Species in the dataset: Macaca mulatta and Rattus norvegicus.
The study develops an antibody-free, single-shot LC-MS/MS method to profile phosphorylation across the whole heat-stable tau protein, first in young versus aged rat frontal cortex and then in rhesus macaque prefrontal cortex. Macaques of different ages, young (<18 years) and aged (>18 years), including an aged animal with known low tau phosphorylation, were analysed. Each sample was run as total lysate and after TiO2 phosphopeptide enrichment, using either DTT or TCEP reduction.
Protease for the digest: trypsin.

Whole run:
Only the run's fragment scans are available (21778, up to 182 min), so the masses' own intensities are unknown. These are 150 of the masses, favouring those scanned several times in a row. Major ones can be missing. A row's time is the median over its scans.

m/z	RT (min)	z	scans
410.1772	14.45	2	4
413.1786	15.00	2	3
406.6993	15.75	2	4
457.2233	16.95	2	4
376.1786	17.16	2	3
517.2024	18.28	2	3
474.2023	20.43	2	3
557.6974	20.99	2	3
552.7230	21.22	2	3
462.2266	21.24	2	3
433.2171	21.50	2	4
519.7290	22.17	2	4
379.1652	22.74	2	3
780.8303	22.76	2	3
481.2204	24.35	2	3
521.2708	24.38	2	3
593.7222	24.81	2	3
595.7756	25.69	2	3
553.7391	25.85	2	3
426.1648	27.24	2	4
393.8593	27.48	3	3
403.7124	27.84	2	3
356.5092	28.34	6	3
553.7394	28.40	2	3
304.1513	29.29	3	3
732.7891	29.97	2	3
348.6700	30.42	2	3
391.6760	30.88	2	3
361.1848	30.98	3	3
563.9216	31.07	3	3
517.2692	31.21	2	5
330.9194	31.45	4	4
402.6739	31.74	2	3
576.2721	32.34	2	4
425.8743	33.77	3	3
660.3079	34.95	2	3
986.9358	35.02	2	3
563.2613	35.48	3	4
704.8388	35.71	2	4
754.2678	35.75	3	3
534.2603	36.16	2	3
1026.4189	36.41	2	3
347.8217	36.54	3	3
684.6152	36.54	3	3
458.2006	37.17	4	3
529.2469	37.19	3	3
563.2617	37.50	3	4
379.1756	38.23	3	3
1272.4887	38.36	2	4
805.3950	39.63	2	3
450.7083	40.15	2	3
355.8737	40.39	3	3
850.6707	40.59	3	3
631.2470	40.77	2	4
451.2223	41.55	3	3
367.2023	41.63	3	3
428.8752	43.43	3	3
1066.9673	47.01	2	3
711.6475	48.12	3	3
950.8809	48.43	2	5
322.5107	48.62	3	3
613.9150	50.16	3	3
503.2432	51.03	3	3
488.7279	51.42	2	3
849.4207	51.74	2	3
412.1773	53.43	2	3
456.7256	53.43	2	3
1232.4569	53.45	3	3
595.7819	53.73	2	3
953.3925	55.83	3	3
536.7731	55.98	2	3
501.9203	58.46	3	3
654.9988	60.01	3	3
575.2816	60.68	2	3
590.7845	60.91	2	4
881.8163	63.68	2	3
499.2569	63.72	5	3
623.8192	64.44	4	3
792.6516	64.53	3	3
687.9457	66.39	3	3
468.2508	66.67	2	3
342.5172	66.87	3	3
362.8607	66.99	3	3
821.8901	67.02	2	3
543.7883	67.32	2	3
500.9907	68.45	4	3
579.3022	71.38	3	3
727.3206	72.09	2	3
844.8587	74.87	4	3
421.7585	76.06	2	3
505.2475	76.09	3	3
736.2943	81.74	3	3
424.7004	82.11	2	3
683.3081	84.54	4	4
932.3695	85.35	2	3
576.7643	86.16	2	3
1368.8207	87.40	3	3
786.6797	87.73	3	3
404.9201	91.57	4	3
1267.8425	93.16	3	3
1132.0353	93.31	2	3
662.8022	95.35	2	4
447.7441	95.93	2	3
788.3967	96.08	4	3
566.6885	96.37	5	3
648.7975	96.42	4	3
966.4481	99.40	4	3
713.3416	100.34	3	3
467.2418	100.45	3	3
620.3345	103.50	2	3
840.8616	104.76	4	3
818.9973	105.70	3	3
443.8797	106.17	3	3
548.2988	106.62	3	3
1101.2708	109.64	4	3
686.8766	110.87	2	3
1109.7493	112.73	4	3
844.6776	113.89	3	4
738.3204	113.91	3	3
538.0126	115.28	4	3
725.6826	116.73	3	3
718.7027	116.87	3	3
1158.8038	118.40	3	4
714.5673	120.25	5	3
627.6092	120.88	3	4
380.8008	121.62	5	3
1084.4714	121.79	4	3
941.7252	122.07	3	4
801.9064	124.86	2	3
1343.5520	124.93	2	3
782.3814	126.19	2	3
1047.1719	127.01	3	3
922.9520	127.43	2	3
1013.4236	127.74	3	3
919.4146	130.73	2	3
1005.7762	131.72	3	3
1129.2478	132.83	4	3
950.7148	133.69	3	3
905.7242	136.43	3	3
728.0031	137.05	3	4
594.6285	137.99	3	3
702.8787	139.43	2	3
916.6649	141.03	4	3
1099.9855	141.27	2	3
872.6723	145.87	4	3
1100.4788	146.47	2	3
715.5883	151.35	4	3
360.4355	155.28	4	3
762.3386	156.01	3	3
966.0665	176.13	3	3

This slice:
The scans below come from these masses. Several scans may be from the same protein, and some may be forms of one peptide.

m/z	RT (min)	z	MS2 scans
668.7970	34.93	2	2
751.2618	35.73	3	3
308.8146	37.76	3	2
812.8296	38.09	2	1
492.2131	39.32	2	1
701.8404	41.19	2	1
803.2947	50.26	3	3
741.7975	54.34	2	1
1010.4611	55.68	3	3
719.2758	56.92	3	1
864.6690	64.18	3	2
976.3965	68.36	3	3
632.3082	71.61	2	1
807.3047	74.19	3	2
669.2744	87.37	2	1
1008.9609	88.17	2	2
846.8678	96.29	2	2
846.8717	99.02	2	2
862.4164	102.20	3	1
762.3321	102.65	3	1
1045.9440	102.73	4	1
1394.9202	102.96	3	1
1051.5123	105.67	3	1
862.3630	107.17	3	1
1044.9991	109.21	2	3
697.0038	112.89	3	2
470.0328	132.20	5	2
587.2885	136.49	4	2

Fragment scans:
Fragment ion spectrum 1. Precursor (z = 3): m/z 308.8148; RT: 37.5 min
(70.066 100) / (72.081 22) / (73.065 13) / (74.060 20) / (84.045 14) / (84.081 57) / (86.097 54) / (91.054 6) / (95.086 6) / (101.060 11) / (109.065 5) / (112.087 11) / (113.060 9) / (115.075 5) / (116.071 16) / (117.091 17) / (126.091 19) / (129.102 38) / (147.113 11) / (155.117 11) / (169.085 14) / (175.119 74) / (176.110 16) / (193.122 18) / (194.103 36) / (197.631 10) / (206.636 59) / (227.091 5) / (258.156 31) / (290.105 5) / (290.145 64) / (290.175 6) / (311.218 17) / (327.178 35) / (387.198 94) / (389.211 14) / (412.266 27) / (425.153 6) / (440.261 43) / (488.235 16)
Peptide matches:
1. TRS[Phospho]LPDR - 85%
2. T[Phospho]RSLPDR - 5%
Same sequence; the site is what is uncertain.
Source protein: Dematin (DMTN, I0FPW9)
Labelled peaks for the first candidate:
immonium P 70.07
y(3)+ 387.20
y(1)+ 175.12
y(2)+ 290.15
immonium L/I 86.10
b(4)-H3PO4+ 440.26
y(3)++ 194.10
b(3)-H3PO4+ 327.18
b(2)+ 258.16
a(1)+ 74.06
immonium R-NH3 112.09
b(3)+ 425.15

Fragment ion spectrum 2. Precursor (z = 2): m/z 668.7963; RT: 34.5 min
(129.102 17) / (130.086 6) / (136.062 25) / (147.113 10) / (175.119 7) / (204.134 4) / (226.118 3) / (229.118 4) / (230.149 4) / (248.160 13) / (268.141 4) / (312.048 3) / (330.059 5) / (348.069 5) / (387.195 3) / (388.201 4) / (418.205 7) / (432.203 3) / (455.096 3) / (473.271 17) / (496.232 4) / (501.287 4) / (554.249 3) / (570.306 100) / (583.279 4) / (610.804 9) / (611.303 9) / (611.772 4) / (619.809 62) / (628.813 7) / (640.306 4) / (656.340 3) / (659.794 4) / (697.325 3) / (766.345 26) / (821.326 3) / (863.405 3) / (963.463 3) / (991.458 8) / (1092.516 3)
Peptide matches:
1. [Gln->pyro-Glu]-QRESVGGS[Phospho]PQTK - 99%
Source protein: Dematin (DMTN, I0FPW9)
Labelled peaks:
precursor-H3PO4++ 619.81
b(8)-H3PO4+ 766.35
y(4)+ 473.27
y(1)-H2O+ 129.10
y(2)+ 248.16
y(1)+ 147.11
b(10)-H3PO4+ 991.46
y(1)-NH3+ 130.09
y(2)-H2O+ 230.15
b(5)+ 583.28
b(6)+ 640.31
precursor-H2O++ 659.79
b(2)+ 268.14
b(10)-H3PO4++ 496.23
int. PQ 226.12
b(9)-H3PO4++ 432.20
y(7)-H3PO4+ 656.34
b(7)+ 697.33
b(9)-H3PO4+ 863.41

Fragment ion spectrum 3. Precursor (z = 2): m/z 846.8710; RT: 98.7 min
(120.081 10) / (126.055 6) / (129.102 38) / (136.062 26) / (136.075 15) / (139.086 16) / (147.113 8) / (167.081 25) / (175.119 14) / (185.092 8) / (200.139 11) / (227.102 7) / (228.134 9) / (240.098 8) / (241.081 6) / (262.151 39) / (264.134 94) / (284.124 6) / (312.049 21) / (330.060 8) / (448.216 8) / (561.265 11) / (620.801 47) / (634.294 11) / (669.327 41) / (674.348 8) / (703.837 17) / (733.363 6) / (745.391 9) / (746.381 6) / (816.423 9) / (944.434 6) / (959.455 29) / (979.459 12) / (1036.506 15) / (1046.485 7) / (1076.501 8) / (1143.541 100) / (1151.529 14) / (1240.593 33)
Peptide matches:
1. STS[Phospho]PPPSPEVWADSR - 90%
2. S[Phospho]TSPPPSPEVWADSR - 5%
Same sequence; the site is what is uncertain.
Source protein: Dematin (DMTN, I0FPW9)
Labelled peaks for the first candidate:
y(10)+ 1143.54
y(11)++ 620.80
y(12)++ 669.33
y(2)+ 262.15
y(11)+ 1240.59
y(8)+ 959.46
int. PS-H2O 167.08
y(13)-H3PO4++ 703.84
y(1)+ 175.12
y(5)+ 634.29
y(4)+ 448.22
int. PS 185.09
y(9)+ 1046.49
int. PE 227.10
y(6)+ 733.36

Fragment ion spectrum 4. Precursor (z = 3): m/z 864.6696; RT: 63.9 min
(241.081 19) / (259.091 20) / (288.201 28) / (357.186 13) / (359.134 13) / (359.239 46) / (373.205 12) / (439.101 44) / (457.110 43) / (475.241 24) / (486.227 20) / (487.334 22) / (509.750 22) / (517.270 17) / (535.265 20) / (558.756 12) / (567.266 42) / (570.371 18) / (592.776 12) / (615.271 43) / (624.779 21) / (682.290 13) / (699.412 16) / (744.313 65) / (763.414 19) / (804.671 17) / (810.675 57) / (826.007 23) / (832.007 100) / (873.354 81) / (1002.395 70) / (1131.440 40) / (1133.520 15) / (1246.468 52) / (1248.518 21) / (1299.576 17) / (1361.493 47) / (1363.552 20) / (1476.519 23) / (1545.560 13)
Peptide matches:
1. RAEEEEEEEDDDS[Phospho]GEEM[Oxidation]KALR - 99%
Source protein: Dematin (DMTN, I0FPW9)
Labelled peaks:
precursor-H3PO4+++ 832.01
b(7)+ 873.35
b(8)+ 1002.40
b(6)+ 744.31
b(10)+ 1246.47
b(11)+ 1361.49
y(3)+ 359.24
b(5)+ 615.27
y(10)-H3PO4++ 567.27
b(9)+ 1131.44
y(2)+ 288.20
y(8)++ 475.24
b(12)+ 1476.52
y(4)+ 487.33
y(9)-H3PO4++ 509.75
y(11)-H3PO4++ 624.78
b(4)+ 486.23
int. EE 259.09
y(6)+ 763.41
int. EE-H2O 241.08
y(5)-CH4SO+ 570.37
y(6)-CH4SO+ 699.41
y(10)-H3PO4+ 1133.52
b(3)+ 357.19
y(12)-H3PO4++ 682.29
y(6)-H2O++ 373.21

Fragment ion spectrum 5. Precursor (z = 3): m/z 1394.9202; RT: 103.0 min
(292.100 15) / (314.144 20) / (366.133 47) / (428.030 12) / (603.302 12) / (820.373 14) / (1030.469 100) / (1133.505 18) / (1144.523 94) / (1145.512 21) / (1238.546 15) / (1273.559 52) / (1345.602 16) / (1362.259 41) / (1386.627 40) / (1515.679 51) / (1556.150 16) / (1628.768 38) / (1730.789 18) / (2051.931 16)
Peptide matches:
1. NQATSATSEKDNDDDQS[Phospho]DKGTYTIELENPNSEEVEAR with an M+2 precursor - 30%
2. NQATSATSEKDNDDDQSDKGT[Phospho]YTIELENPNSEEVEAR with an M+2 precursor - 15%
3. NQATSATSEKDN[Deamidated]DDDQS[Phospho]DKGTYTIELENPNSEEVEAR with an M+1 precursor - 10%
4. NQATS[Phospho]ATSEKDNDDDQSDKGTYTIELENPNSEEVEAR with an M+2 precursor - 10%
Source protein: Centrosomal protein of 170 kDa (CEP170, H9G2K0), if the peptide is right
Labelled peaks for the first candidate:
y(9)+ 1030.47
y(10)+ 1144.52
y(11)+ 1273.56
y(13)+ 1515.68
y(12)+ 1386.63
y(14)+ 1628.77
b(3)+ 314.14
b(11)+ 1133.51
y(5)+ 603.30

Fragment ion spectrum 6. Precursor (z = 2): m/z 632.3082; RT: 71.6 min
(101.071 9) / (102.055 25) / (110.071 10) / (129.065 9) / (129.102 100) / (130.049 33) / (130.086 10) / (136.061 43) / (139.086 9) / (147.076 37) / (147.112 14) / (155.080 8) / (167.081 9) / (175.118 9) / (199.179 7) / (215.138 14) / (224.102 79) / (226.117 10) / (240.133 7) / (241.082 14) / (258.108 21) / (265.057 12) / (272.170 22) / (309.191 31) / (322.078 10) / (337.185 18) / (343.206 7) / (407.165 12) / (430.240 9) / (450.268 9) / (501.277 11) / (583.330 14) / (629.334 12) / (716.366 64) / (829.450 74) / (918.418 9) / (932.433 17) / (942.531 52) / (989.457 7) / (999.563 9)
Peptide matches:
1. S[Phospho]PGIISQASAPR - 99%
Source protein: Dematin (DMTN, I0FPW9)
Labelled peaks:
b(3)-H3PO4+ 224.10
y(8)+ 829.45
y(7)+ 716.37
y(9)+ 942.53
y(2)+ 272.17
b(4)-H3PO4+ 337.19
b(2)+ 265.06
y(6)+ 629.33
y(5)+ 501.28
b(3)+ 322.08
y(4)+ 430.24
y(10)+ 999.56
immonium Q 101.07
y(1)+ 175.12
b(5)-H3PO4+ 450.27
b(2)-H3PO4+ 167.08
int. PG 155.08
y(3)+ 343.21

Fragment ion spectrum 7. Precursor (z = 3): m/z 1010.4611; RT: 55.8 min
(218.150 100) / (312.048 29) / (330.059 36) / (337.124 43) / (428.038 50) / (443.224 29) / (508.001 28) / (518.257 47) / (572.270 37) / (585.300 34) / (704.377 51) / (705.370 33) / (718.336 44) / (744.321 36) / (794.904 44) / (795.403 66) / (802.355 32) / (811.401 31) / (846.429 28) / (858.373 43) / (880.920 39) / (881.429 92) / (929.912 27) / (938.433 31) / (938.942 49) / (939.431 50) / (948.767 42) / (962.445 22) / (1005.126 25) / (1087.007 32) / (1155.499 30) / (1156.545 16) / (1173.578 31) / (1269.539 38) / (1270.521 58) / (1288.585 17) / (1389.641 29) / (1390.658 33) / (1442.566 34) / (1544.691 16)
Peptide matches: no reliable match

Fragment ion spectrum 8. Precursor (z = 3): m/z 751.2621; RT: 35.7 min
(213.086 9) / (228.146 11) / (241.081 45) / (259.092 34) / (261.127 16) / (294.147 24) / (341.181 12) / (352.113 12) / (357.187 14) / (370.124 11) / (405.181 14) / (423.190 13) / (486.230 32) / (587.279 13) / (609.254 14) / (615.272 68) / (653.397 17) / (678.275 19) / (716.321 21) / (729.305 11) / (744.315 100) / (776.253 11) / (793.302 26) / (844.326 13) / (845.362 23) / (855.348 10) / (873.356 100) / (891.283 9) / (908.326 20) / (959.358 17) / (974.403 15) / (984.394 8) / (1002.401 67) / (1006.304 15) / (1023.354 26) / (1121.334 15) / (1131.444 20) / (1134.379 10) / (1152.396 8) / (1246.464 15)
Relative to scan 4, this peptide measures about 340.22 Da lighter. Shared peaks include scan 4's b(3)+, b(4)+, b(5)+, b(6)+, b(7)+, b(8)+, b(9)+ and b(10)+. Moved by the same mass: scan 4's y(6)+ to 423.19 (y(3)+ here).
Peptide matches:
1. RAEEEEEEEDDDS[Phospho]GEEM[Oxidation]K - 99%
Source protein: Dematin (DMTN, I0FPW9)
Labelled peaks:
b(7)+ 873.36
b(6)+ 744.32
b(5)+ 615.27
b(8)+ 1002.40
int. EE-H2O 241.08
int. EE 259.09
b(4)+ 486.23
y(7)-H3PO4+ 793.30
y(9)-H3PO4+ 1023.35
y(2)+ 294.15
a(7)+ 845.36
a(6)+ 716.32
y(8)-H3PO4+ 908.33
b(9)+ 1131.44
y(6)-H3PO4+ 678.28
a(8)+ 974.40
y(8)+ 1006.30
b(10)+ 1246.46
y(9)+ 1121.33
b(3)+ 357.19
y(5)+ 609.25
y(3)-H2O+ 405.18
y(3)+ 423.19
a(5)+ 587.28
b(2)+ 228.15
y(6)+ 776.25
b(7)-H2O+ 855.35
y(7)+ 891.28
y(10)-H3PO4+ 1152.40
b(8)-H2O+ 984.39

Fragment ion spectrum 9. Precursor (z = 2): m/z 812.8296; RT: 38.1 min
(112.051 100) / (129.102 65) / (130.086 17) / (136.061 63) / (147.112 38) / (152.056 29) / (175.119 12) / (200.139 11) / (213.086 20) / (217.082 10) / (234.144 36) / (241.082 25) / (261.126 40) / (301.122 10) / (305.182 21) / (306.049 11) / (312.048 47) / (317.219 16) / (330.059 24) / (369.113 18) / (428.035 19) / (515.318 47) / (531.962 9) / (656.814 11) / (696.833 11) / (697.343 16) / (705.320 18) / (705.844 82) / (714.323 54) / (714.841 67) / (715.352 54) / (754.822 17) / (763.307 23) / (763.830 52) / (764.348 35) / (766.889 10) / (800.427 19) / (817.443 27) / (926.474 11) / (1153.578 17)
Peptide matches:
1. [Acetyl]-S[Phospho]ESS[Phospho]SKSSQPLASK - 25%
2. [Acetyl]-S[Phospho]ESSS[Phospho]KSSQPLASK - 20%
3. [Acetyl]-S[Phospho]ES[Phospho]SSKSSQPLASK - 15%
4. [Acetyl]-SESS[Phospho]S[Phospho]KSSQPLASK - 15%
Same sequence; the site is what is uncertain.
Source protein: High mobility group protein HMG-I/HMG-Y (HMGA1, H9FTR0), if the peptide is right
Labelled peaks for the first candidate:
y(1)-H2O+ 129.10
y(5)+ 515.32
y(1)+ 147.11
y(2)+ 234.14
y(8)+ 817.44
b(2)-H3PO4+ 241.08
y(3)+ 305.18
y(1)-NH3+ 130.09

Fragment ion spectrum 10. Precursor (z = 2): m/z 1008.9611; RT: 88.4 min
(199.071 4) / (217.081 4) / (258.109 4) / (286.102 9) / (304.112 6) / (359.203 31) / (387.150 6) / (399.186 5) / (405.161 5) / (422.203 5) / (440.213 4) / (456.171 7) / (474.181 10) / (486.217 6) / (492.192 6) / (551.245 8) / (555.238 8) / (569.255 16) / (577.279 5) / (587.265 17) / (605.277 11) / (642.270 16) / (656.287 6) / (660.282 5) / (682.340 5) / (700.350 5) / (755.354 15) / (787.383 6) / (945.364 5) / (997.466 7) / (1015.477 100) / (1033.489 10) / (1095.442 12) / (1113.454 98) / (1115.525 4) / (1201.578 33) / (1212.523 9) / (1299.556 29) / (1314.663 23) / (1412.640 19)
Peptide matches:
1. TSSESIISVPASSTSGS[Phospho]PSR - 55%
2. TSSESIISVPASSTS[Phospho]GSPSR - 10%
3. TSSESIISVPASS[Phospho]TSGSPSR - 10%
4. TSSESIISVPASST[Phospho]SGSPSR - 5%
Same sequence; the site is what is uncertain.
Source protein: Actin binding LIM protein family member 2 (ABLIM2, A0A1D5Q133)
Labelled peaks for the first candidate:
y(11)-H3PO4+ 1015.48
y(11)+ 1113.45
y(13)-H3PO4+ 1201.58
y(3)+ 359.20
y(13)+ 1299.56
y(14)-H3PO4+ 1314.66
y(14)+ 1412.64
b(6)-H2O+ 587.27
y(11)-H2O+ 1095.44
b(6)+ 605.28
b(5)-H2O+ 474.18
y(12)+ 1212.52
int. SSE-H2O 286.10
b(5)+ 492.19
int. SSE 304.11
b(8)-H2O+ 787.38
b(4)-H2O+ 387.15
a(6)+ 577.28
y(9)+ 945.36
b(7)-H2O+ 700.35
b(4)+ 405.16
int. SE 217.08
int. SE-H2O 199.07
b(3)-H2O+ 258.11

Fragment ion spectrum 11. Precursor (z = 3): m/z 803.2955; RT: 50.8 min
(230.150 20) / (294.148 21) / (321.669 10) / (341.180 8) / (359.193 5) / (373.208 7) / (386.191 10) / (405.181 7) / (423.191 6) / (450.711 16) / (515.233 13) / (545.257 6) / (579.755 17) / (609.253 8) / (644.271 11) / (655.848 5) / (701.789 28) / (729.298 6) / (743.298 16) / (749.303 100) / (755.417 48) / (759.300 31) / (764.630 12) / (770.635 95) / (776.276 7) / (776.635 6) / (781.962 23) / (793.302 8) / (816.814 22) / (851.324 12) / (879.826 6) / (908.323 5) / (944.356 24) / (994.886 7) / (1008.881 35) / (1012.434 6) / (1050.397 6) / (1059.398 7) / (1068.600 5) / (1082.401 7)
Compared with scan 8, the neutral mass is about 156.10 Da heavier. Shared peaks include scan 8's y(2)+, y(3)+ and y(5)+.
Peptide matches:
1. RRAEEEEEEEDDDS[Phospho]GEEM[Oxidation]K - 99%
Source protein: Dematin (DMTN, I0FPW9)
Labelled peaks:
precursor-H3PO4+++ 770.64
b(17)-H3PO4++ 1008.88
b(12)++ 759.30
b(11)++ 701.79
b(16)-H3PO4++ 944.36
precursor-CH4SO+++ 781.96
b(13)++ 816.81
y(2)+ 294.15
y(2)-CH4SO+ 230.15
b(9)++ 579.76
b(7)++ 450.71
b(8)++ 515.23
b(14)-H3PO4++ 851.32
b(10)++ 644.27
b(5)++ 321.67
b(6)++ 386.19
y(7)-H3PO4+ 793.30
y(5)+ 609.25
b(18)-H3PO4++ 1082.40
y(3)-H2O+ 405.18
y(3)+ 423.19
b(8)-NH3+ 1012.43
y(5)-CH4SO+ 545.26
y(3)-CH4SO+ 359.19
y(8)-H3PO4+ 908.32

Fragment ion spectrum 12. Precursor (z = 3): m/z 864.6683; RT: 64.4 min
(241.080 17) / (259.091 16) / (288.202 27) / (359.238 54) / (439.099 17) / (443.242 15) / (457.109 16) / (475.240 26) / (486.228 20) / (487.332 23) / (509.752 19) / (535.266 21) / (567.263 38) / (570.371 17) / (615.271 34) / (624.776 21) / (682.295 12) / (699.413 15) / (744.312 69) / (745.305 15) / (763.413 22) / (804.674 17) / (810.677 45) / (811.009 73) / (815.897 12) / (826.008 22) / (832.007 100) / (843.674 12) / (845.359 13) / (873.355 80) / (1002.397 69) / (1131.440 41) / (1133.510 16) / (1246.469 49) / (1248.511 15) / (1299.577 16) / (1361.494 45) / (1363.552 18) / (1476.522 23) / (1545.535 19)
The same precursor as scan 4. Shared peaks include that scan's b(10)+, b(11)+, b(12)+, y(2)+, y(3)+, y(4)+, y(6)+ and y(8)++.
Peptide matches:
1. RAEEEEEEEDDDS[Phospho]GEEM[Oxidation]KALR - 99%
Source protein: Dematin (DMTN, I0FPW9)
Labelled peaks:
precursor-H3PO4+++ 832.01
b(7)+ 873.36
b(6)+ 744.31
b(8)+ 1002.40
y(3)+ 359.24
b(10)+ 1246.47
b(11)+ 1361.49
b(9)+ 1131.44
y(10)-H3PO4++ 567.26
b(5)+ 615.27
y(2)+ 288.20
y(8)++ 475.24
y(4)+ 487.33
b(12)+ 1476.52
y(6)+ 763.41
y(11)-H3PO4++ 624.78
b(4)+ 486.23
y(9)-H3PO4++ 509.75
b(13)-H3PO4+ 1545.54
y(5)-CH4SO+ 570.37
int. EE-H2O 241.08
int. EE 259.09
y(6)-CH4SO+ 699.41
y(8)-CH4SO++ 443.24
a(7)+ 845.36
y(12)-H3PO4++ 682.30

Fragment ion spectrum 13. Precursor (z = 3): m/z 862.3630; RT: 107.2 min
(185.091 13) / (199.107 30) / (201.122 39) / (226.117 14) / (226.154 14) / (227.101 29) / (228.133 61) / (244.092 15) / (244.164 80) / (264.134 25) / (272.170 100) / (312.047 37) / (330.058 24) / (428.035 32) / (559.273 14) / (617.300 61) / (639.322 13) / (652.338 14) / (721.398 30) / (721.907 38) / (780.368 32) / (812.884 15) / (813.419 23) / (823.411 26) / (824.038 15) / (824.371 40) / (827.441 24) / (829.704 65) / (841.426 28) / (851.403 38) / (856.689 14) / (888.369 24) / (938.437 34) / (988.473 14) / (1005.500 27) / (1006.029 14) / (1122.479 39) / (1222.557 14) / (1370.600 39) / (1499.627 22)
Peptide matches:
1. RFPTDYASTSEDEFGSNRNS[Phospho]PK - 85%
Source protein: Centrosomal protein of 170 kDa (CEP170, H9G2K0)
Labelled peaks:
y(2)+ 244.16
precursor-H3PO4+++ 829.70
b(5)+ 617.30
b(3)++ 201.12
b(20)-H3PO4++ 1122.48
b(12)+ 1370.60
b(7)+ 851.40
b(8)+ 938.44
b(6)+ 780.37
int. PT 199.11
y(8)-H3PO4+ 841.43
a(7)+ 823.41
b(13)+ 1499.63
y(2)-H2O+ 226.15
y(10)-H3PO4++ 559.27
precursor-NH3+++ 856.69

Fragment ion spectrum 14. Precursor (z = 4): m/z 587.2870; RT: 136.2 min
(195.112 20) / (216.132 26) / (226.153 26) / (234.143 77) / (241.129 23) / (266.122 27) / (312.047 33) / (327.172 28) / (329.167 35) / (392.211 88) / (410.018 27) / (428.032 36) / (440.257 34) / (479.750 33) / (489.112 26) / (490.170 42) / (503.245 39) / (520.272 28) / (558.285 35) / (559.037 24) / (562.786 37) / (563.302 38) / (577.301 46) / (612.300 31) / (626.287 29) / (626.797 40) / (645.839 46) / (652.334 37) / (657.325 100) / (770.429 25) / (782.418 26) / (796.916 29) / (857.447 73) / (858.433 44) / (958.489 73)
Peptide matches:
1. TRS[Phospho]LPDRTPFHTSLHQGTSK - 80%
2. T[Phospho]RSLPDRTPFHTSLHQGTSK - 15%
Same sequence; the site is what is uncertain.
Source protein: Dematin (DMTN, I0FPW9)
Labelled peaks for the first candidate:
y(6)+ 657.33
y(4)+ 392.21
y(2)+ 234.14
y(8)+ 857.45
y(9)+ 958.49
b(10)-H3PO4++ 577.30
b(11)-H3PO4++ 645.84
y(5)-NH3+ 503.25
precursor-H3PO4++++ 562.79
b(6)-H3PO4+ 652.33
y(6)++ 329.17
b(4)-H3PO4+ 440.26
y(9)++ 479.75
b(10)++ 626.29
b(3)-H3PO4+ 327.17
y(5)+ 520.27
int. HQ 266.12
y(2)-H2O+ 216.13
b(2)-NH3+ 241.13

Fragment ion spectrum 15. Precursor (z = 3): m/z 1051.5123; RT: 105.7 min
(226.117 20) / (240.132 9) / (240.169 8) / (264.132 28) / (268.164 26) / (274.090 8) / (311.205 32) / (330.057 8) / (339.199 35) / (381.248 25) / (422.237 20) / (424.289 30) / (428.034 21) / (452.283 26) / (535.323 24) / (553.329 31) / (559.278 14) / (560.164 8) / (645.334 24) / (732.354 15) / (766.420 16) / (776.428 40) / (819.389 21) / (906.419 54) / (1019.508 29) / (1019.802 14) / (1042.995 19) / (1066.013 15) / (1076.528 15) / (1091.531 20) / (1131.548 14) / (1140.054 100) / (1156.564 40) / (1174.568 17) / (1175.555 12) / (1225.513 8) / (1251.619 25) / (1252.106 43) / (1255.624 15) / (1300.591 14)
Peptide matches:
1. APGLITPGS[Phospho]PPPAQQNQYVHISSSPQSTGR - 98%
Source protein: Ataxin 1 (ATXN1, A0A5F7ZE11)
Labelled peaks:
y(21)++ 1140.05
y(9)+ 906.42
y(11)+ 1156.56
b(9)-H3PO4+ 776.43
b(4)+ 339.20
a(4)+ 311.21
b(6)+ 553.33
a(5)+ 424.29
y(10)+ 1019.51
int. PGL 268.16
b(5)+ 452.28
y(24)-H3PO4++ 1251.62
int. PGLI 381.25
b(6)-H2O+ 535.32
y(6)+ 645.33
y(8)+ 819.39
y(20)++ 1091.53
b(3)+ 226.12
y(19)++ 1043.00
y(22)-H3PO4++ 1174.57
y(7)+ 732.35
y(12)+ 1255.62
y(21)-NH3++ 1131.55
y(24)++ 1300.59

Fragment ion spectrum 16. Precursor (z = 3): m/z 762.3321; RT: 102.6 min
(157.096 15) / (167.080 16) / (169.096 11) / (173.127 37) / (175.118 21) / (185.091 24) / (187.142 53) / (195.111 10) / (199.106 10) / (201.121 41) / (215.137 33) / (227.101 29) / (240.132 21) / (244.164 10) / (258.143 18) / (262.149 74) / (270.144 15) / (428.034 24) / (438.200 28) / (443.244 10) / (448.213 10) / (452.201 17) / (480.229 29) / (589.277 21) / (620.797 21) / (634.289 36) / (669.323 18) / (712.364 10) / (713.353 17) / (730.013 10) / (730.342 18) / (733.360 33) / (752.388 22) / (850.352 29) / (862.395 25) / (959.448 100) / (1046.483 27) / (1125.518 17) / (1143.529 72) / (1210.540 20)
Relative to scan 3, this peptide measures about 592.25 Da heavier. Recurring here: scan 3's y(4)+, y(5)+, y(6)+, y(8)+, y(9)+, y(10)+, y(11)++ and y(12)++.
Peptide matches:
1. SLS[Phospho]PKSTS[Phospho]PPPSPEVWADSR - 60%
2. SLS[Phospho]PKS[Phospho]TSPPPSPEVWADSR - 10%
3. SLSPKS[Phospho]TS[Phospho]PPPSPEVWADSR - 10%
4. SLS[Phospho]PKST[Phospho]SPPPSPEVWADSR - 10%
Same sequence; the site is what is uncertain.
Source protein: Dematin (DMTN, I0FPW9)
Labelled peaks for the first candidate:
y(8)+ 959.45
y(2)+ 262.15
y(10)+ 1143.53
b(2)+ 201.12
a(2)+ 173.13
y(5)+ 634.29
y(6)+ 733.36
int. PE 227.10
y(8)++ 480.23
y(9)+ 1046.48
y(7)+ 862.40
int. PS 185.09
y(1)+ 175.12
y(11)++ 620.80
y(12)++ 669.32
y(10)-H2O+ 1125.52
int. PS-H2O 167.08
int. PS-CO 157.10
b(3)-H3PO4+ 270.14
int. PE-CO 199.11
y(4)+ 448.21
int. PP 195.11

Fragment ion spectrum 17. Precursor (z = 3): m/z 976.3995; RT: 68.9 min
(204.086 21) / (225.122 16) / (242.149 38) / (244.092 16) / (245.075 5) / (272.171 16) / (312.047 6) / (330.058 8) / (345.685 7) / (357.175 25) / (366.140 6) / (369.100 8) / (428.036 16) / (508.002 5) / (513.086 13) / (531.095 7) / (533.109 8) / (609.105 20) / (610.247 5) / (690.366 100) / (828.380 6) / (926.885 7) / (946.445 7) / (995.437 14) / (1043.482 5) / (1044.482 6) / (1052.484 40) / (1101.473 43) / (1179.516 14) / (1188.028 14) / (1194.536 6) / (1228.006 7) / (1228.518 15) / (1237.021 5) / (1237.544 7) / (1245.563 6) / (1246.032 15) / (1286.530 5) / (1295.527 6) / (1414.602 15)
Peptide matches:
1. LQDS[Phospho]SDPDTGSEEEGSSRLS[Phospho]PPHSPR - 25%
2. LQDSS[Phospho]DPDTGSEEEGSSRLS[Phospho]PPHSPR - 10%
Same sequence; the site is what is uncertain.
Source protein: Rho guanine nucleotide exchange factor 2 (ARHGEF2, F7BYT9), if the peptide is right
Labelled peaks for the first candidate:
y(6)+ 690.37
y(20)++ 1101.47
y(20)-H3PO4++ 1052.48
b(2)+ 242.15
b(3)+ 357.18
int. QD 244.09
b(2)-NH3+ 225.12
y(2)+ 272.17
y(18)++ 995.44
y(18)-H3PO4++ 946.45
y(6)++ 345.69
y(23)-H3PO4++ 1237.02

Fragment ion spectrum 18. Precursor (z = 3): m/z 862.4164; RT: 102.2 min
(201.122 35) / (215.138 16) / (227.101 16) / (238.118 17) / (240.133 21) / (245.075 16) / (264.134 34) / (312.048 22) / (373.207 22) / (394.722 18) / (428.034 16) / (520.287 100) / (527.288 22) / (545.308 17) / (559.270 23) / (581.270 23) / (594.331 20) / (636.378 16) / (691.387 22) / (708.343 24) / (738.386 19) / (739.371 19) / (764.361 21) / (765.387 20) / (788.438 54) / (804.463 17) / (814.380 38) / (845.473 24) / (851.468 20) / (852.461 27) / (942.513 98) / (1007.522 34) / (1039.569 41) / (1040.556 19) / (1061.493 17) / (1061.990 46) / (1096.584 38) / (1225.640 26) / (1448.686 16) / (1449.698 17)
Peptide matches:
1. AADRLPNLSS[Phospho]PSAEGPPGPPPGPAPR - 60%
2. AADRLPNLS[Phospho]SPSAEGPPGPPPGPAPR - 25%
Same sequence; the site is what is uncertain.
Source protein: Target of myb1 membrane trafficking protein (TOM1, F6QK45)
Labelled peaks for the first candidate:
y(11)++ 520.29
y(10)+ 942.51
y(8)+ 788.44
y(11)+ 1039.57
y(12)+ 1096.58
int. LS 201.12
b(10)-H3PO4+ 1007.52
y(13)+ 1225.64
y(7)+ 691.39
b(5)+ 527.29
b(8)+ 851.47
y(6)+ 594.33
b(7)+ 738.39
y(8)++ 394.72
b(15)-H3PO4+ isotope 1449.70
b(15)-H3PO4+ 1448.69

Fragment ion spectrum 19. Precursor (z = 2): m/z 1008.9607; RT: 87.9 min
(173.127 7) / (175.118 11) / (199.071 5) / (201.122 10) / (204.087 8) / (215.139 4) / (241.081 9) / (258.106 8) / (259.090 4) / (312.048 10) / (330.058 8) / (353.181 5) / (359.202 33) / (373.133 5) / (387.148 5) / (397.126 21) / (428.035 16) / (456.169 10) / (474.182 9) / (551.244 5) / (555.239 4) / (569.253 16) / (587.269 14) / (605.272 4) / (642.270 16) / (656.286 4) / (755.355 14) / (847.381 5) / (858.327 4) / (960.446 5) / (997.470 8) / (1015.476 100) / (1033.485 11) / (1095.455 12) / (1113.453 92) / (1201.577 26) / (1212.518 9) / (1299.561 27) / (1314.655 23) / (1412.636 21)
Peptide matches:
1. TSSESIISVPASSTSGS[Phospho]PSR - 60%
2. TSSESIISVPASSTS[Phospho]GSPSR - 10%
3. TSSESIISVPASS[Phospho]TSGSPSR - 10%
Same sequence; the site is what is uncertain.
Source protein: Actin binding LIM protein family member 2 (ABLIM2, A0A1D5Q133)
Labelled peaks for the first candidate:
y(11)-H3PO4+ 1015.48
y(11)+ 1113.45
y(3)+ 359.20
y(13)+ 1299.56
y(13)-H3PO4+ 1201.58
y(14)-H3PO4+ 1314.66
y(14)+ 1412.64
b(6)-H2O+ 587.27
y(11)-H2O+ 1095.46
y(1)+ 175.12
int. SI 201.12
y(12)+ 1212.52
b(5)-H2O+ 474.18
b(3)-H2O+ 258.11
int. SI-CO 173.13
b(4)-H2O+ 387.15
y(9)-H3PO4+ 847.38
b(6)+ 605.27
y(8)+ 858.33

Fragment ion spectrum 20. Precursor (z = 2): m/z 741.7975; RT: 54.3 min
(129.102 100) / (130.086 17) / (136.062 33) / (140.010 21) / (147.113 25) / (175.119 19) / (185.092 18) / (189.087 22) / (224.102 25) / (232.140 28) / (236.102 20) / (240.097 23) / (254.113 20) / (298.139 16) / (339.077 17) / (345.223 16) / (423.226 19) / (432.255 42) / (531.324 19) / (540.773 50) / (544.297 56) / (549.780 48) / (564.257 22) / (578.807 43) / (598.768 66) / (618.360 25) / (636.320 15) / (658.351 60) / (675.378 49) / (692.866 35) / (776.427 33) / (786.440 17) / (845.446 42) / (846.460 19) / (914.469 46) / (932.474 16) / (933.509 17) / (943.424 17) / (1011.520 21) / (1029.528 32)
Peptide matches:
1. TSS[Phospho]PSS[Phospho]TGSVSLGR - 95%
Source protein: Actin binding LIM protein family member 2 (ABLIM2, A0A1D5Q133)
Labelled peaks:
y(12)-H3PO4++ 598.77
y(7)-NH3+ 658.35
y(7)+ 675.38
y(9)-H3PO4+ 845.45
y(4)+ 432.26
y(8)+ 776.43
y(11)-H3PO4+ 1029.53
y(2)+ 232.14
y(6)+ 618.36
b(2)+ 189.09
y(11)++ 564.26
y(9)-H3PO4++ 423.23
y(5)+ 531.32
y(1)+ 175.12
int. PS 185.09
y(9)+ 943.42
y(3)+ 345.22
y(10)-H3PO4+ 932.47

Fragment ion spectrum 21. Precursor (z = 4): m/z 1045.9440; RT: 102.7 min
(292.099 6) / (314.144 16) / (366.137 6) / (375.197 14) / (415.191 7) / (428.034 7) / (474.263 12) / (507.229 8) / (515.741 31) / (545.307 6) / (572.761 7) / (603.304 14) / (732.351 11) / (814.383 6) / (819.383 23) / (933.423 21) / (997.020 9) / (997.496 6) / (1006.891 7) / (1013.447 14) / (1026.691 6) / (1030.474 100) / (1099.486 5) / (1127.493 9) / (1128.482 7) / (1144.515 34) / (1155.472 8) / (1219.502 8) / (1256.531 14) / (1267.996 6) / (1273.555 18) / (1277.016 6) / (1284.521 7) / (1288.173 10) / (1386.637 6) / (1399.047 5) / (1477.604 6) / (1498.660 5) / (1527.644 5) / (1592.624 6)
Peptide matches:
1. NQATSATSEKDNDDDQS[Phospho]DKGTYTIELENPNSEEVEAR - 45%
2. NQATSATSEKDNDDDQSDKGT[Phospho]YTIELENPNSEEVEAR - 20%
3. NQATSATSEKDNDDDQSDKGTYT[Phospho]IELENPNSEEVEAR - 15%
Same sequence; the site is what is uncertain.
Source protein: Centrosomal protein of 170 kDa (CEP170, H9G2K0), if the peptide is right
Labelled peaks for the first candidate:
y(9)+ 1030.47
y(10)+ 1144.52
y(9)++ 515.74
y(7)+ 819.38
y(8)+ 933.42
y(11)+ 1273.56
b(3)+ 314.14
y(9)-NH3+ 1013.45
y(11)-NH3+ 1256.53
y(3)+ 375.20
y(5)+ 603.30
y(4)+ 474.26
y(6)+ 732.35
y(10)-NH3+ 1127.49
y(9)-NH3++ 507.23
b(4)+ 415.19
y(10)++ 572.76
y(12)+ 1386.64
b(15)+ 1592.62
b(14)+ 1477.60
b(23)-H2O++ 1268.00
y(13)-NH3+ 1498.66

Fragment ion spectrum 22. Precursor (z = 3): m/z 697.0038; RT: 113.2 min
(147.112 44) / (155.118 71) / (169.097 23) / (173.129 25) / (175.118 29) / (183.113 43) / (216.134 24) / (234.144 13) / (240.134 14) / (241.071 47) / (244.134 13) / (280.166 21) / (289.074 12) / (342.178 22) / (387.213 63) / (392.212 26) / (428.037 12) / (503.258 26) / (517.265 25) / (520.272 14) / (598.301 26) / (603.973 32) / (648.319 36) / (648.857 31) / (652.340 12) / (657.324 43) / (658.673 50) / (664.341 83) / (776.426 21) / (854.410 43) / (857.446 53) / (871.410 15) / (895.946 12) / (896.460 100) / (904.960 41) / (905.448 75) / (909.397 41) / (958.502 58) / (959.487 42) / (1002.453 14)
Peptide matches:
1. S[Phospho]LPDRTPFHTSLHQGTSK - 90%
2. SLPDRT[Phospho]PFHTSLHQGTSK - 10%
Same sequence; the site is what is uncertain.
Source protein: Dematin (DMTN, I0FPW9)
Labelled peaks for the first candidate:
b(8)-H3PO4+ 896.46
precursor-H3PO4+++ 664.34
y(9)+ 958.50
y(8)+ 857.45
y(1)+ 147.11
b(2)-H3PO4+ 183.11
y(6)+ 657.32
y(16)++ 904.96
y(4)+ 392.21
b(9)-H3PO4++ 517.27
y(2)-H2O+ 216.13
b(3)-H3PO4+ 280.17
y(5)+ 520.27
y(2)+ 234.14
y(16)-H2O++ 895.95
b(6)-H3PO4+ 652.34

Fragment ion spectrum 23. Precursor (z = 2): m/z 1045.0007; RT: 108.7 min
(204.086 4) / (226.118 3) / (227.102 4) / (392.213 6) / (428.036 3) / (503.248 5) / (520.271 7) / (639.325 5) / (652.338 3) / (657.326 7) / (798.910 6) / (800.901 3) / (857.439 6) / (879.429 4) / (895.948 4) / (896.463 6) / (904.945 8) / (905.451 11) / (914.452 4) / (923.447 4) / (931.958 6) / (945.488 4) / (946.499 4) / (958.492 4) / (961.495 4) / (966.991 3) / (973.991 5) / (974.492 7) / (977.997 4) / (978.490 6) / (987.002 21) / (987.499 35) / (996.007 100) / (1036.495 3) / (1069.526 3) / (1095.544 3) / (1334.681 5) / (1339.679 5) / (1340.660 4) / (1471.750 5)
The same neutral mass as scan 22, at another charge, but 5 min earlier. The peaks in common include that scan's y(4)+, y(5)+, y(6)+, y(8)+, y(9)+ and y(16)++.
Peptide matches:
1. S[Phospho]LPDRTPFHTSLHQGTSK - 95%
Source protein: Dematin (DMTN, I0FPW9)
Labelled peaks:
precursor-H3PO4++ 996.01
y(16)++ isotope 905.45
y(16)++ 904.95
y(6)+ 657.33
y(5)+ 520.27
y(14)++ 798.91
b(8)-H3PO4+ 896.46
y(8)+ 857.44
y(4)+ 392.21
b(13)-H3PO4+ 1471.75
b(12)-H3PO4+ 1334.68
y(12)+ 1339.68
y(5)-NH3+ 503.25
y(6)-H2O+ 639.33
y(17)++ 961.50
y(16)-H2O++ 895.95
b(16)-H3PO4++ 879.43
y(9)+ 958.49
b(6)-H3PO4+ 652.34
precursor-NH3++ 1036.50
y(10)+ 1095.54

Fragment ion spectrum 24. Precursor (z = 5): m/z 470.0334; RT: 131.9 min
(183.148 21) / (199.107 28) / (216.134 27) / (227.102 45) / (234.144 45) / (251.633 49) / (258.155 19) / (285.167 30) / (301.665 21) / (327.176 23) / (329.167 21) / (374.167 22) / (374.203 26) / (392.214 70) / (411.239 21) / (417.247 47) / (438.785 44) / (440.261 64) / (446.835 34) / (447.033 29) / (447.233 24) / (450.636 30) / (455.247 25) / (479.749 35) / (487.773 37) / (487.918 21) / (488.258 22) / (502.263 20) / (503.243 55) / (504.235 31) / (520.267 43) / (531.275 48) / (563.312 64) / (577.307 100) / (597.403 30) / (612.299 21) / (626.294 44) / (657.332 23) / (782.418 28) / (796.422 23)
Relative to scan 22, the neutral mass is about 257.14 Da heavier. The peaks in common include that scan's y(2)+, y(4)+, y(5)+ and y(6)+.
Peptide matches:
1. TRS[Phospho]LPDRTPFHTSLHQGTSK - 95%
Source protein: Dematin (DMTN, I0FPW9)
Labelled peaks:
b(10)-H3PO4++ 577.31
y(4)+ 392.21
b(4)-H3PO4+ 440.26
y(5)-NH3+ 503.24
y(5)-H2O++ 251.63
y(2)+ 234.14
b(10)++ 626.29
y(5)+ 520.27
y(9)++ 479.75
b(8)++ 504.24
int. TP 199.11
y(2)-H2O+ 216.13
y(4)-H2O+ 374.20
b(8)-H3PO4++ 455.25
b(3)-H3PO4+ 327.18
b(14)-H3PO4++ 796.42
y(6)+ 657.33
int. QGTS 374.17
y(6)++ 329.17
y(5)-H2O+ 502.26
b(2)+ 258.16

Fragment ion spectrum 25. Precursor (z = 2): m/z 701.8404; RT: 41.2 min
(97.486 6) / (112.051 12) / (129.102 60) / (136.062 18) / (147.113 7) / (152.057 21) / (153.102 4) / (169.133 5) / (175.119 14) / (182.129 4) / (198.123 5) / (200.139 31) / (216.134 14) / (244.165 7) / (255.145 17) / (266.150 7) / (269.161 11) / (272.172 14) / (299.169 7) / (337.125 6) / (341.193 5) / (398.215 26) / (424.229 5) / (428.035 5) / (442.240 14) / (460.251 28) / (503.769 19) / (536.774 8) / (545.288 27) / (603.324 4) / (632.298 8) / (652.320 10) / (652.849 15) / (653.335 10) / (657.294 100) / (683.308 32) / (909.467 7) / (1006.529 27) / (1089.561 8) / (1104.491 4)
Peptide matches:
1. SKT[Phospho]PPKSYSTAR - 90%
Source protein: Serine/arginine-rich splicing factor 11 isoform 1 (SRSF11, H9G1V6)
Labelled peaks:
y(10)-H3PO4++ 545.29
y(9)+ 1006.53
y(9)++ 503.77
precursor-H3PO4++ 652.85
y(1)+ 175.12
b(2)+ 216.13
y(10)-H3PO4+ 1089.56
b(3)-H3PO4+ 299.17
y(8)+ 909.47
b(2)-H2O+ 198.12

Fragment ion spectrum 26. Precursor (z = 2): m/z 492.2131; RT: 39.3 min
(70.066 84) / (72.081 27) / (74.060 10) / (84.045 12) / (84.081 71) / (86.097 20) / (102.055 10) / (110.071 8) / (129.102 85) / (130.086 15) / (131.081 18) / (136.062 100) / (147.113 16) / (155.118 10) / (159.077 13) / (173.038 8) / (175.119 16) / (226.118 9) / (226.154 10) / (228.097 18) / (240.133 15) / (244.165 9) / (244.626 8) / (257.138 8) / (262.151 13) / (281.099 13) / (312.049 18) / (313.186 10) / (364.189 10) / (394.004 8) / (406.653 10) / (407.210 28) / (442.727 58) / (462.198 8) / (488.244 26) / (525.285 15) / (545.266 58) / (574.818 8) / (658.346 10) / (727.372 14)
Peptide matches:
1. SAS[Phospho]LGPESR - 99%
Source protein: Leukemia NUP98 fusion partner 1 (LNP1, F6YZ78)
Labelled peaks:
immonium P 70.07
y(5)+ 545.27
y(4)+ 488.24
immonium L/I 86.10
a(2)+ 131.08
b(3)-H3PO4+ 228.10
y(1)+ 175.12
y(7)-H3PO4+ 727.37
b(2)+ 159.08
y(2)+ 262.15
immonium E-H2O 84.05
y(6)+ 658.35
immonium E 102.06
y(7)-H3PO4++ 364.19
y(4)++ 244.63

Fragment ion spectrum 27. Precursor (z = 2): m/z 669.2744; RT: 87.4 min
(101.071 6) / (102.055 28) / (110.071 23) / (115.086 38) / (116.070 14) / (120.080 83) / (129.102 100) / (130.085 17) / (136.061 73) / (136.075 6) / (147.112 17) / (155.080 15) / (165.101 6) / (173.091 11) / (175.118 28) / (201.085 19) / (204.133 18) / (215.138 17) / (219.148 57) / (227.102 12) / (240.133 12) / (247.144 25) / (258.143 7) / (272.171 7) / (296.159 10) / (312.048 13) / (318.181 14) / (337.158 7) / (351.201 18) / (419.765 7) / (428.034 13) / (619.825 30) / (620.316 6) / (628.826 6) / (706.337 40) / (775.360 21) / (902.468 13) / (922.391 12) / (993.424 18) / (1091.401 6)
Peptide matches:
1. VFAM[Oxidation]S[Phospho]PEEFGK - 90%
Source protein: Dematin (DMTN, I0FPW9)
Labelled peaks:
y(1)-H2O+ 129.10
immonium F 120.08
a(2)+ 219.15
y(6)+ 706.34
immonium E 102.06
b(2)+ 247.14
y(7)-H3PO4+ 775.36
y(9)-H3PO4+ 993.42
y(2)+ 204.13
y(3)+ 351.20
y(1)+ 147.11
y(1)-NH3+ 130.09
b(3)+ 318.18
y(8)-H3PO4+ 922.39
y(9)+ 1091.40

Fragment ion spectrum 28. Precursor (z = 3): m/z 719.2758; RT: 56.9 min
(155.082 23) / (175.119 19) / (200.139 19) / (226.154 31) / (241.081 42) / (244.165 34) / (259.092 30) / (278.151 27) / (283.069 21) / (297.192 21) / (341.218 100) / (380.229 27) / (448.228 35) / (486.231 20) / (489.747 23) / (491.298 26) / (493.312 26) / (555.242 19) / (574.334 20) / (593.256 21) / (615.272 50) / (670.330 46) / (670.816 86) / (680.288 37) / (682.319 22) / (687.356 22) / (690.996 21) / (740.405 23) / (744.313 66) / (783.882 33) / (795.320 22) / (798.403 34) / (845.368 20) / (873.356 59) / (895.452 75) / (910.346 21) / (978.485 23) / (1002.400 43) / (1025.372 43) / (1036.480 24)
Relative to scan 8, this peptide measures about 95.96 Da lighter. The peaks in common include that scan's b(4)+, b(5)+, b(6)+, b(7)+ and b(8)+. Shifted by that mass: scan 8's y(6)+ to 680.29, y(7)+ to 795.32, y(8)+ to 910.35, y(9)+ to 1025.37.
Peptide matches:
1. RAEEEEEEEDDDSGEEMK - 99%
Source protein: Dematin (DMTN, I0FPW9)
Labelled peaks:
b(6)+ 744.31
b(7)+ 873.36
b(5)+ 615.27
b(8)+ 1002.40
y(9)+ 1025.37
y(6)+ 680.29
y(2)+ 278.15
y(7)+ 795.32
y(8)+ 910.35
y(5)+ 593.26
b(4)+ 486.23
a(7)+ 845.37

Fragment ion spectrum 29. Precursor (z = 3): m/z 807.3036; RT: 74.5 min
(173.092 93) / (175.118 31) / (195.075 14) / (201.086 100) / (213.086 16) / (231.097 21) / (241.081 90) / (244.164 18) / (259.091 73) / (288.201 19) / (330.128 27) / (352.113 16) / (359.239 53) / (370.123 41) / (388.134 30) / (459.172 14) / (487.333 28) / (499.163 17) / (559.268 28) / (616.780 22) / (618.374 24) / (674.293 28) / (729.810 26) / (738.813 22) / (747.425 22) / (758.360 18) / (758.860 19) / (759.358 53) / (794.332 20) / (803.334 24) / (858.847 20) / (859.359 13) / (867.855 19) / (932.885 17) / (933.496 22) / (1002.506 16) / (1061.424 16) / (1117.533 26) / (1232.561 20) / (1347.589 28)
Against scan 12, the neutral mass is about 172.09 Da lighter. Shared peaks include scan 12's y(2)+, y(3)+ and y(4)+.
Peptide matches:
1. AEEEEEEEDDDS[Phospho]GEEMKALR - 99%
Source protein: Dematin (DMTN, I0FPW9)
Labelled peaks:
b(2)+ 201.09
a(2)+ 173.09
int. EE-H2O 241.08
int. EE 259.09
y(3)+ 359.24
int. EEE-H2O 370.12
y(1)+ 175.12
int. EEE 388.13
y(12)-H3PO4+ 1347.59
y(4)+ 487.33
y(12)-H3PO4++ 674.29
y(10)-H3PO4++ 559.27
b(3)+ 330.13
y(10)-H3PO4+ 1117.53
y(14)-H3PO4++ 803.33
y(5)+ 618.37
y(11)-H3PO4++ 616.78
y(13)-H3PO4++ 738.81
int. EE-CO 231.10
y(11)-H3PO4+ 1232.56
y(2)+ 288.20
y(15)-H3PO4++ 867.86
y(18)-H3PO4++ 1061.42
y(9)-H3PO4+ 1002.51
b(4)+ 459.17

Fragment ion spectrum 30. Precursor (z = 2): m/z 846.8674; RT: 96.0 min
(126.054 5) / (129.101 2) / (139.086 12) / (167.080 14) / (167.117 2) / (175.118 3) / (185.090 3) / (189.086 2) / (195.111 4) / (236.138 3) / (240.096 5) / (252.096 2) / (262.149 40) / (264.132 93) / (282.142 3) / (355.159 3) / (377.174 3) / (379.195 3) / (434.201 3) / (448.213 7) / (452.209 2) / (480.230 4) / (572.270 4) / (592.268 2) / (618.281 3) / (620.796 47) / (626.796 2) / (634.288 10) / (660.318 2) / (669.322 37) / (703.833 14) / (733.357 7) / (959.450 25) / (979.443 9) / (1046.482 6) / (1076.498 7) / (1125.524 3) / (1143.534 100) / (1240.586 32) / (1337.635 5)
Same precursor as scan 3, but 3 min earlier. Recurring here: that scan's y(5)+, y(6)+, y(8)+, y(9)+, y(10)+, y(11)+, y(11)++ and y(12)++.
Peptide matches:
1. STS[Phospho]PPPSPEVWADSR - 99%
Source protein: Dematin (DMTN, I0FPW9)
Labelled peaks:
y(10)+ 1143.53
int. PPS-H2O 264.13
y(11)++ 620.80
y(2)+ 262.15
y(12)++ 669.32
y(11)+ 1240.59
y(8)+ 959.45
int. PS-H2O 167.08
y(13)-H3PO4++ 703.83
y(5)+ 634.29
y(4)+ 448.21
y(6)+ 733.36
y(9)+ 1046.48
y(12)+ 1337.64
y(8)++ 480.23
y(10)++ 572.27
int. PP 195.11
int. PPPS 379.20
b(4)-H3PO4+ 355.16
int. PS 185.09
y(1)+ 175.12
y(3)+ 377.17
y(10)-H2O+ 1125.52
int. PPS 282.14
int. PP-CO 167.12
y(12)-H2O++ 660.32
b(2)+ 189.09
b(5)-H3PO4+ 452.21

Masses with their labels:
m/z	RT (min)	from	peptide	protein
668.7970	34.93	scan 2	[Gln->pyro-Glu]-QRESVGGS[Phospho]PQTK	DMTN
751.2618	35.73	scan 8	RAEEEEEEEDDDS[Phospho]GEEM[Oxidation]K	DMTN
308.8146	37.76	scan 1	TRS[Phospho]LPDR (site uncertain)	DMTN
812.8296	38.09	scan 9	[Acetyl]-S[Phospho]ESS[Phospho]SKSSQPLASK (only a guess)	HMGA1, if the peptide is right
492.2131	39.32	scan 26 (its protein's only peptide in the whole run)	SAS[Phospho]LGPESR	LNP1 (rests on one peptide)
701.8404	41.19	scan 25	SKT[Phospho]PPKSYSTAR	SRSF11
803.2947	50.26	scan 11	RRAEEEEEEEDDDS[Phospho]GEEM[Oxidation]K	DMTN
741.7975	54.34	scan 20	TSS[Phospho]PSS[Phospho]TGSVSLGR	ABLIM2
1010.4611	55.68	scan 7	unlabelled	-
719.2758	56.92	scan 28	RAEEEEEEEDDDSGEEMK	DMTN
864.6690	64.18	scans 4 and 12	RAEEEEEEEDDDS[Phospho]GEEM[Oxidation]KALR	DMTN
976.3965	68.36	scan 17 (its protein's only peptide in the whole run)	LQDS[Phospho]SDPDTGSEEEGSSRLS[Phospho]PPHSPR (only a guess)	ARHGEF2, if the peptide is right (rests on one peptide)
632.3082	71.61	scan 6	S[Phospho]PGIISQASAPR	DMTN
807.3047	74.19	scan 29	AEEEEEEEDDDS[Phospho]GEEMKALR	DMTN
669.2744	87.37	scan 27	VFAM[Oxidation]S[Phospho]PEEFGK	DMTN
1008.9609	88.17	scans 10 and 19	TSSESIISVPASSTSGS[Phospho]PSR (site uncertain)	ABLIM2
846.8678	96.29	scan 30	STS[Phospho]PPPSPEVWADSR	DMTN
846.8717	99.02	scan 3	STS[Phospho]PPPSPEVWADSR (site uncertain)	DMTN
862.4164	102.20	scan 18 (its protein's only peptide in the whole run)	AADRLPNLSS[Phospho]PSAEGPPGPPPGPAPR (site uncertain)	TOM1 (rests on one peptide)
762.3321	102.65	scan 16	SLS[Phospho]PKSTS[Phospho]PPPSPEVWADSR (site uncertain)	DMTN
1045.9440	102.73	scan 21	NQATSATSEKDNDDDQS[Phospho]DKGTYTIELENPNSEEVEAR (only a guess)	CEP170, if the peptide is right
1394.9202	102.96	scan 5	NQATSATSEKDNDDDQS[Phospho]DKGTYTIELENPNSEEVEAR with an M+2 precursor (only a guess)	CEP170, if the peptide is right
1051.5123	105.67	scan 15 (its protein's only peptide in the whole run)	APGLITPGS[Phospho]PPPAQQNQYVHISSSPQSTGR	ATXN1 (rests on one peptide)
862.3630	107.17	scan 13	RFPTDYASTSEDEFGSNRNS[Phospho]PK	CEP170
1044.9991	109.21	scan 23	S[Phospho]LPDRTPFHTSLHQGTSK	DMTN
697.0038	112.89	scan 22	S[Phospho]LPDRTPFHTSLHQGTSK (site uncertain)	DMTN
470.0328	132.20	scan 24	TRS[Phospho]LPDRTPFHTSLHQGTSK	DMTN
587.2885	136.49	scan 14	TRS[Phospho]LPDRTPFHTSLHQGTSK (site uncertain)	DMTN

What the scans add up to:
- Scans 1, 2, 3, 4, 6, 8, 11, 12, 14, 16, 22, 23, 24, 27, 28, 29 and 30: 12 peptides of Dematin (DMTN, I0FPW9). These scans cover residues 85-116, 149-160, 213-234, 267-286 and 379-389 of its 405 residues.
- Scans 10, 19 and 20: 2 peptides of Actin binding LIM protein family member 2 (ABLIM2, A0A1D5Q133). These scans cover residues 304-323 and 399-412 of its 766 residues.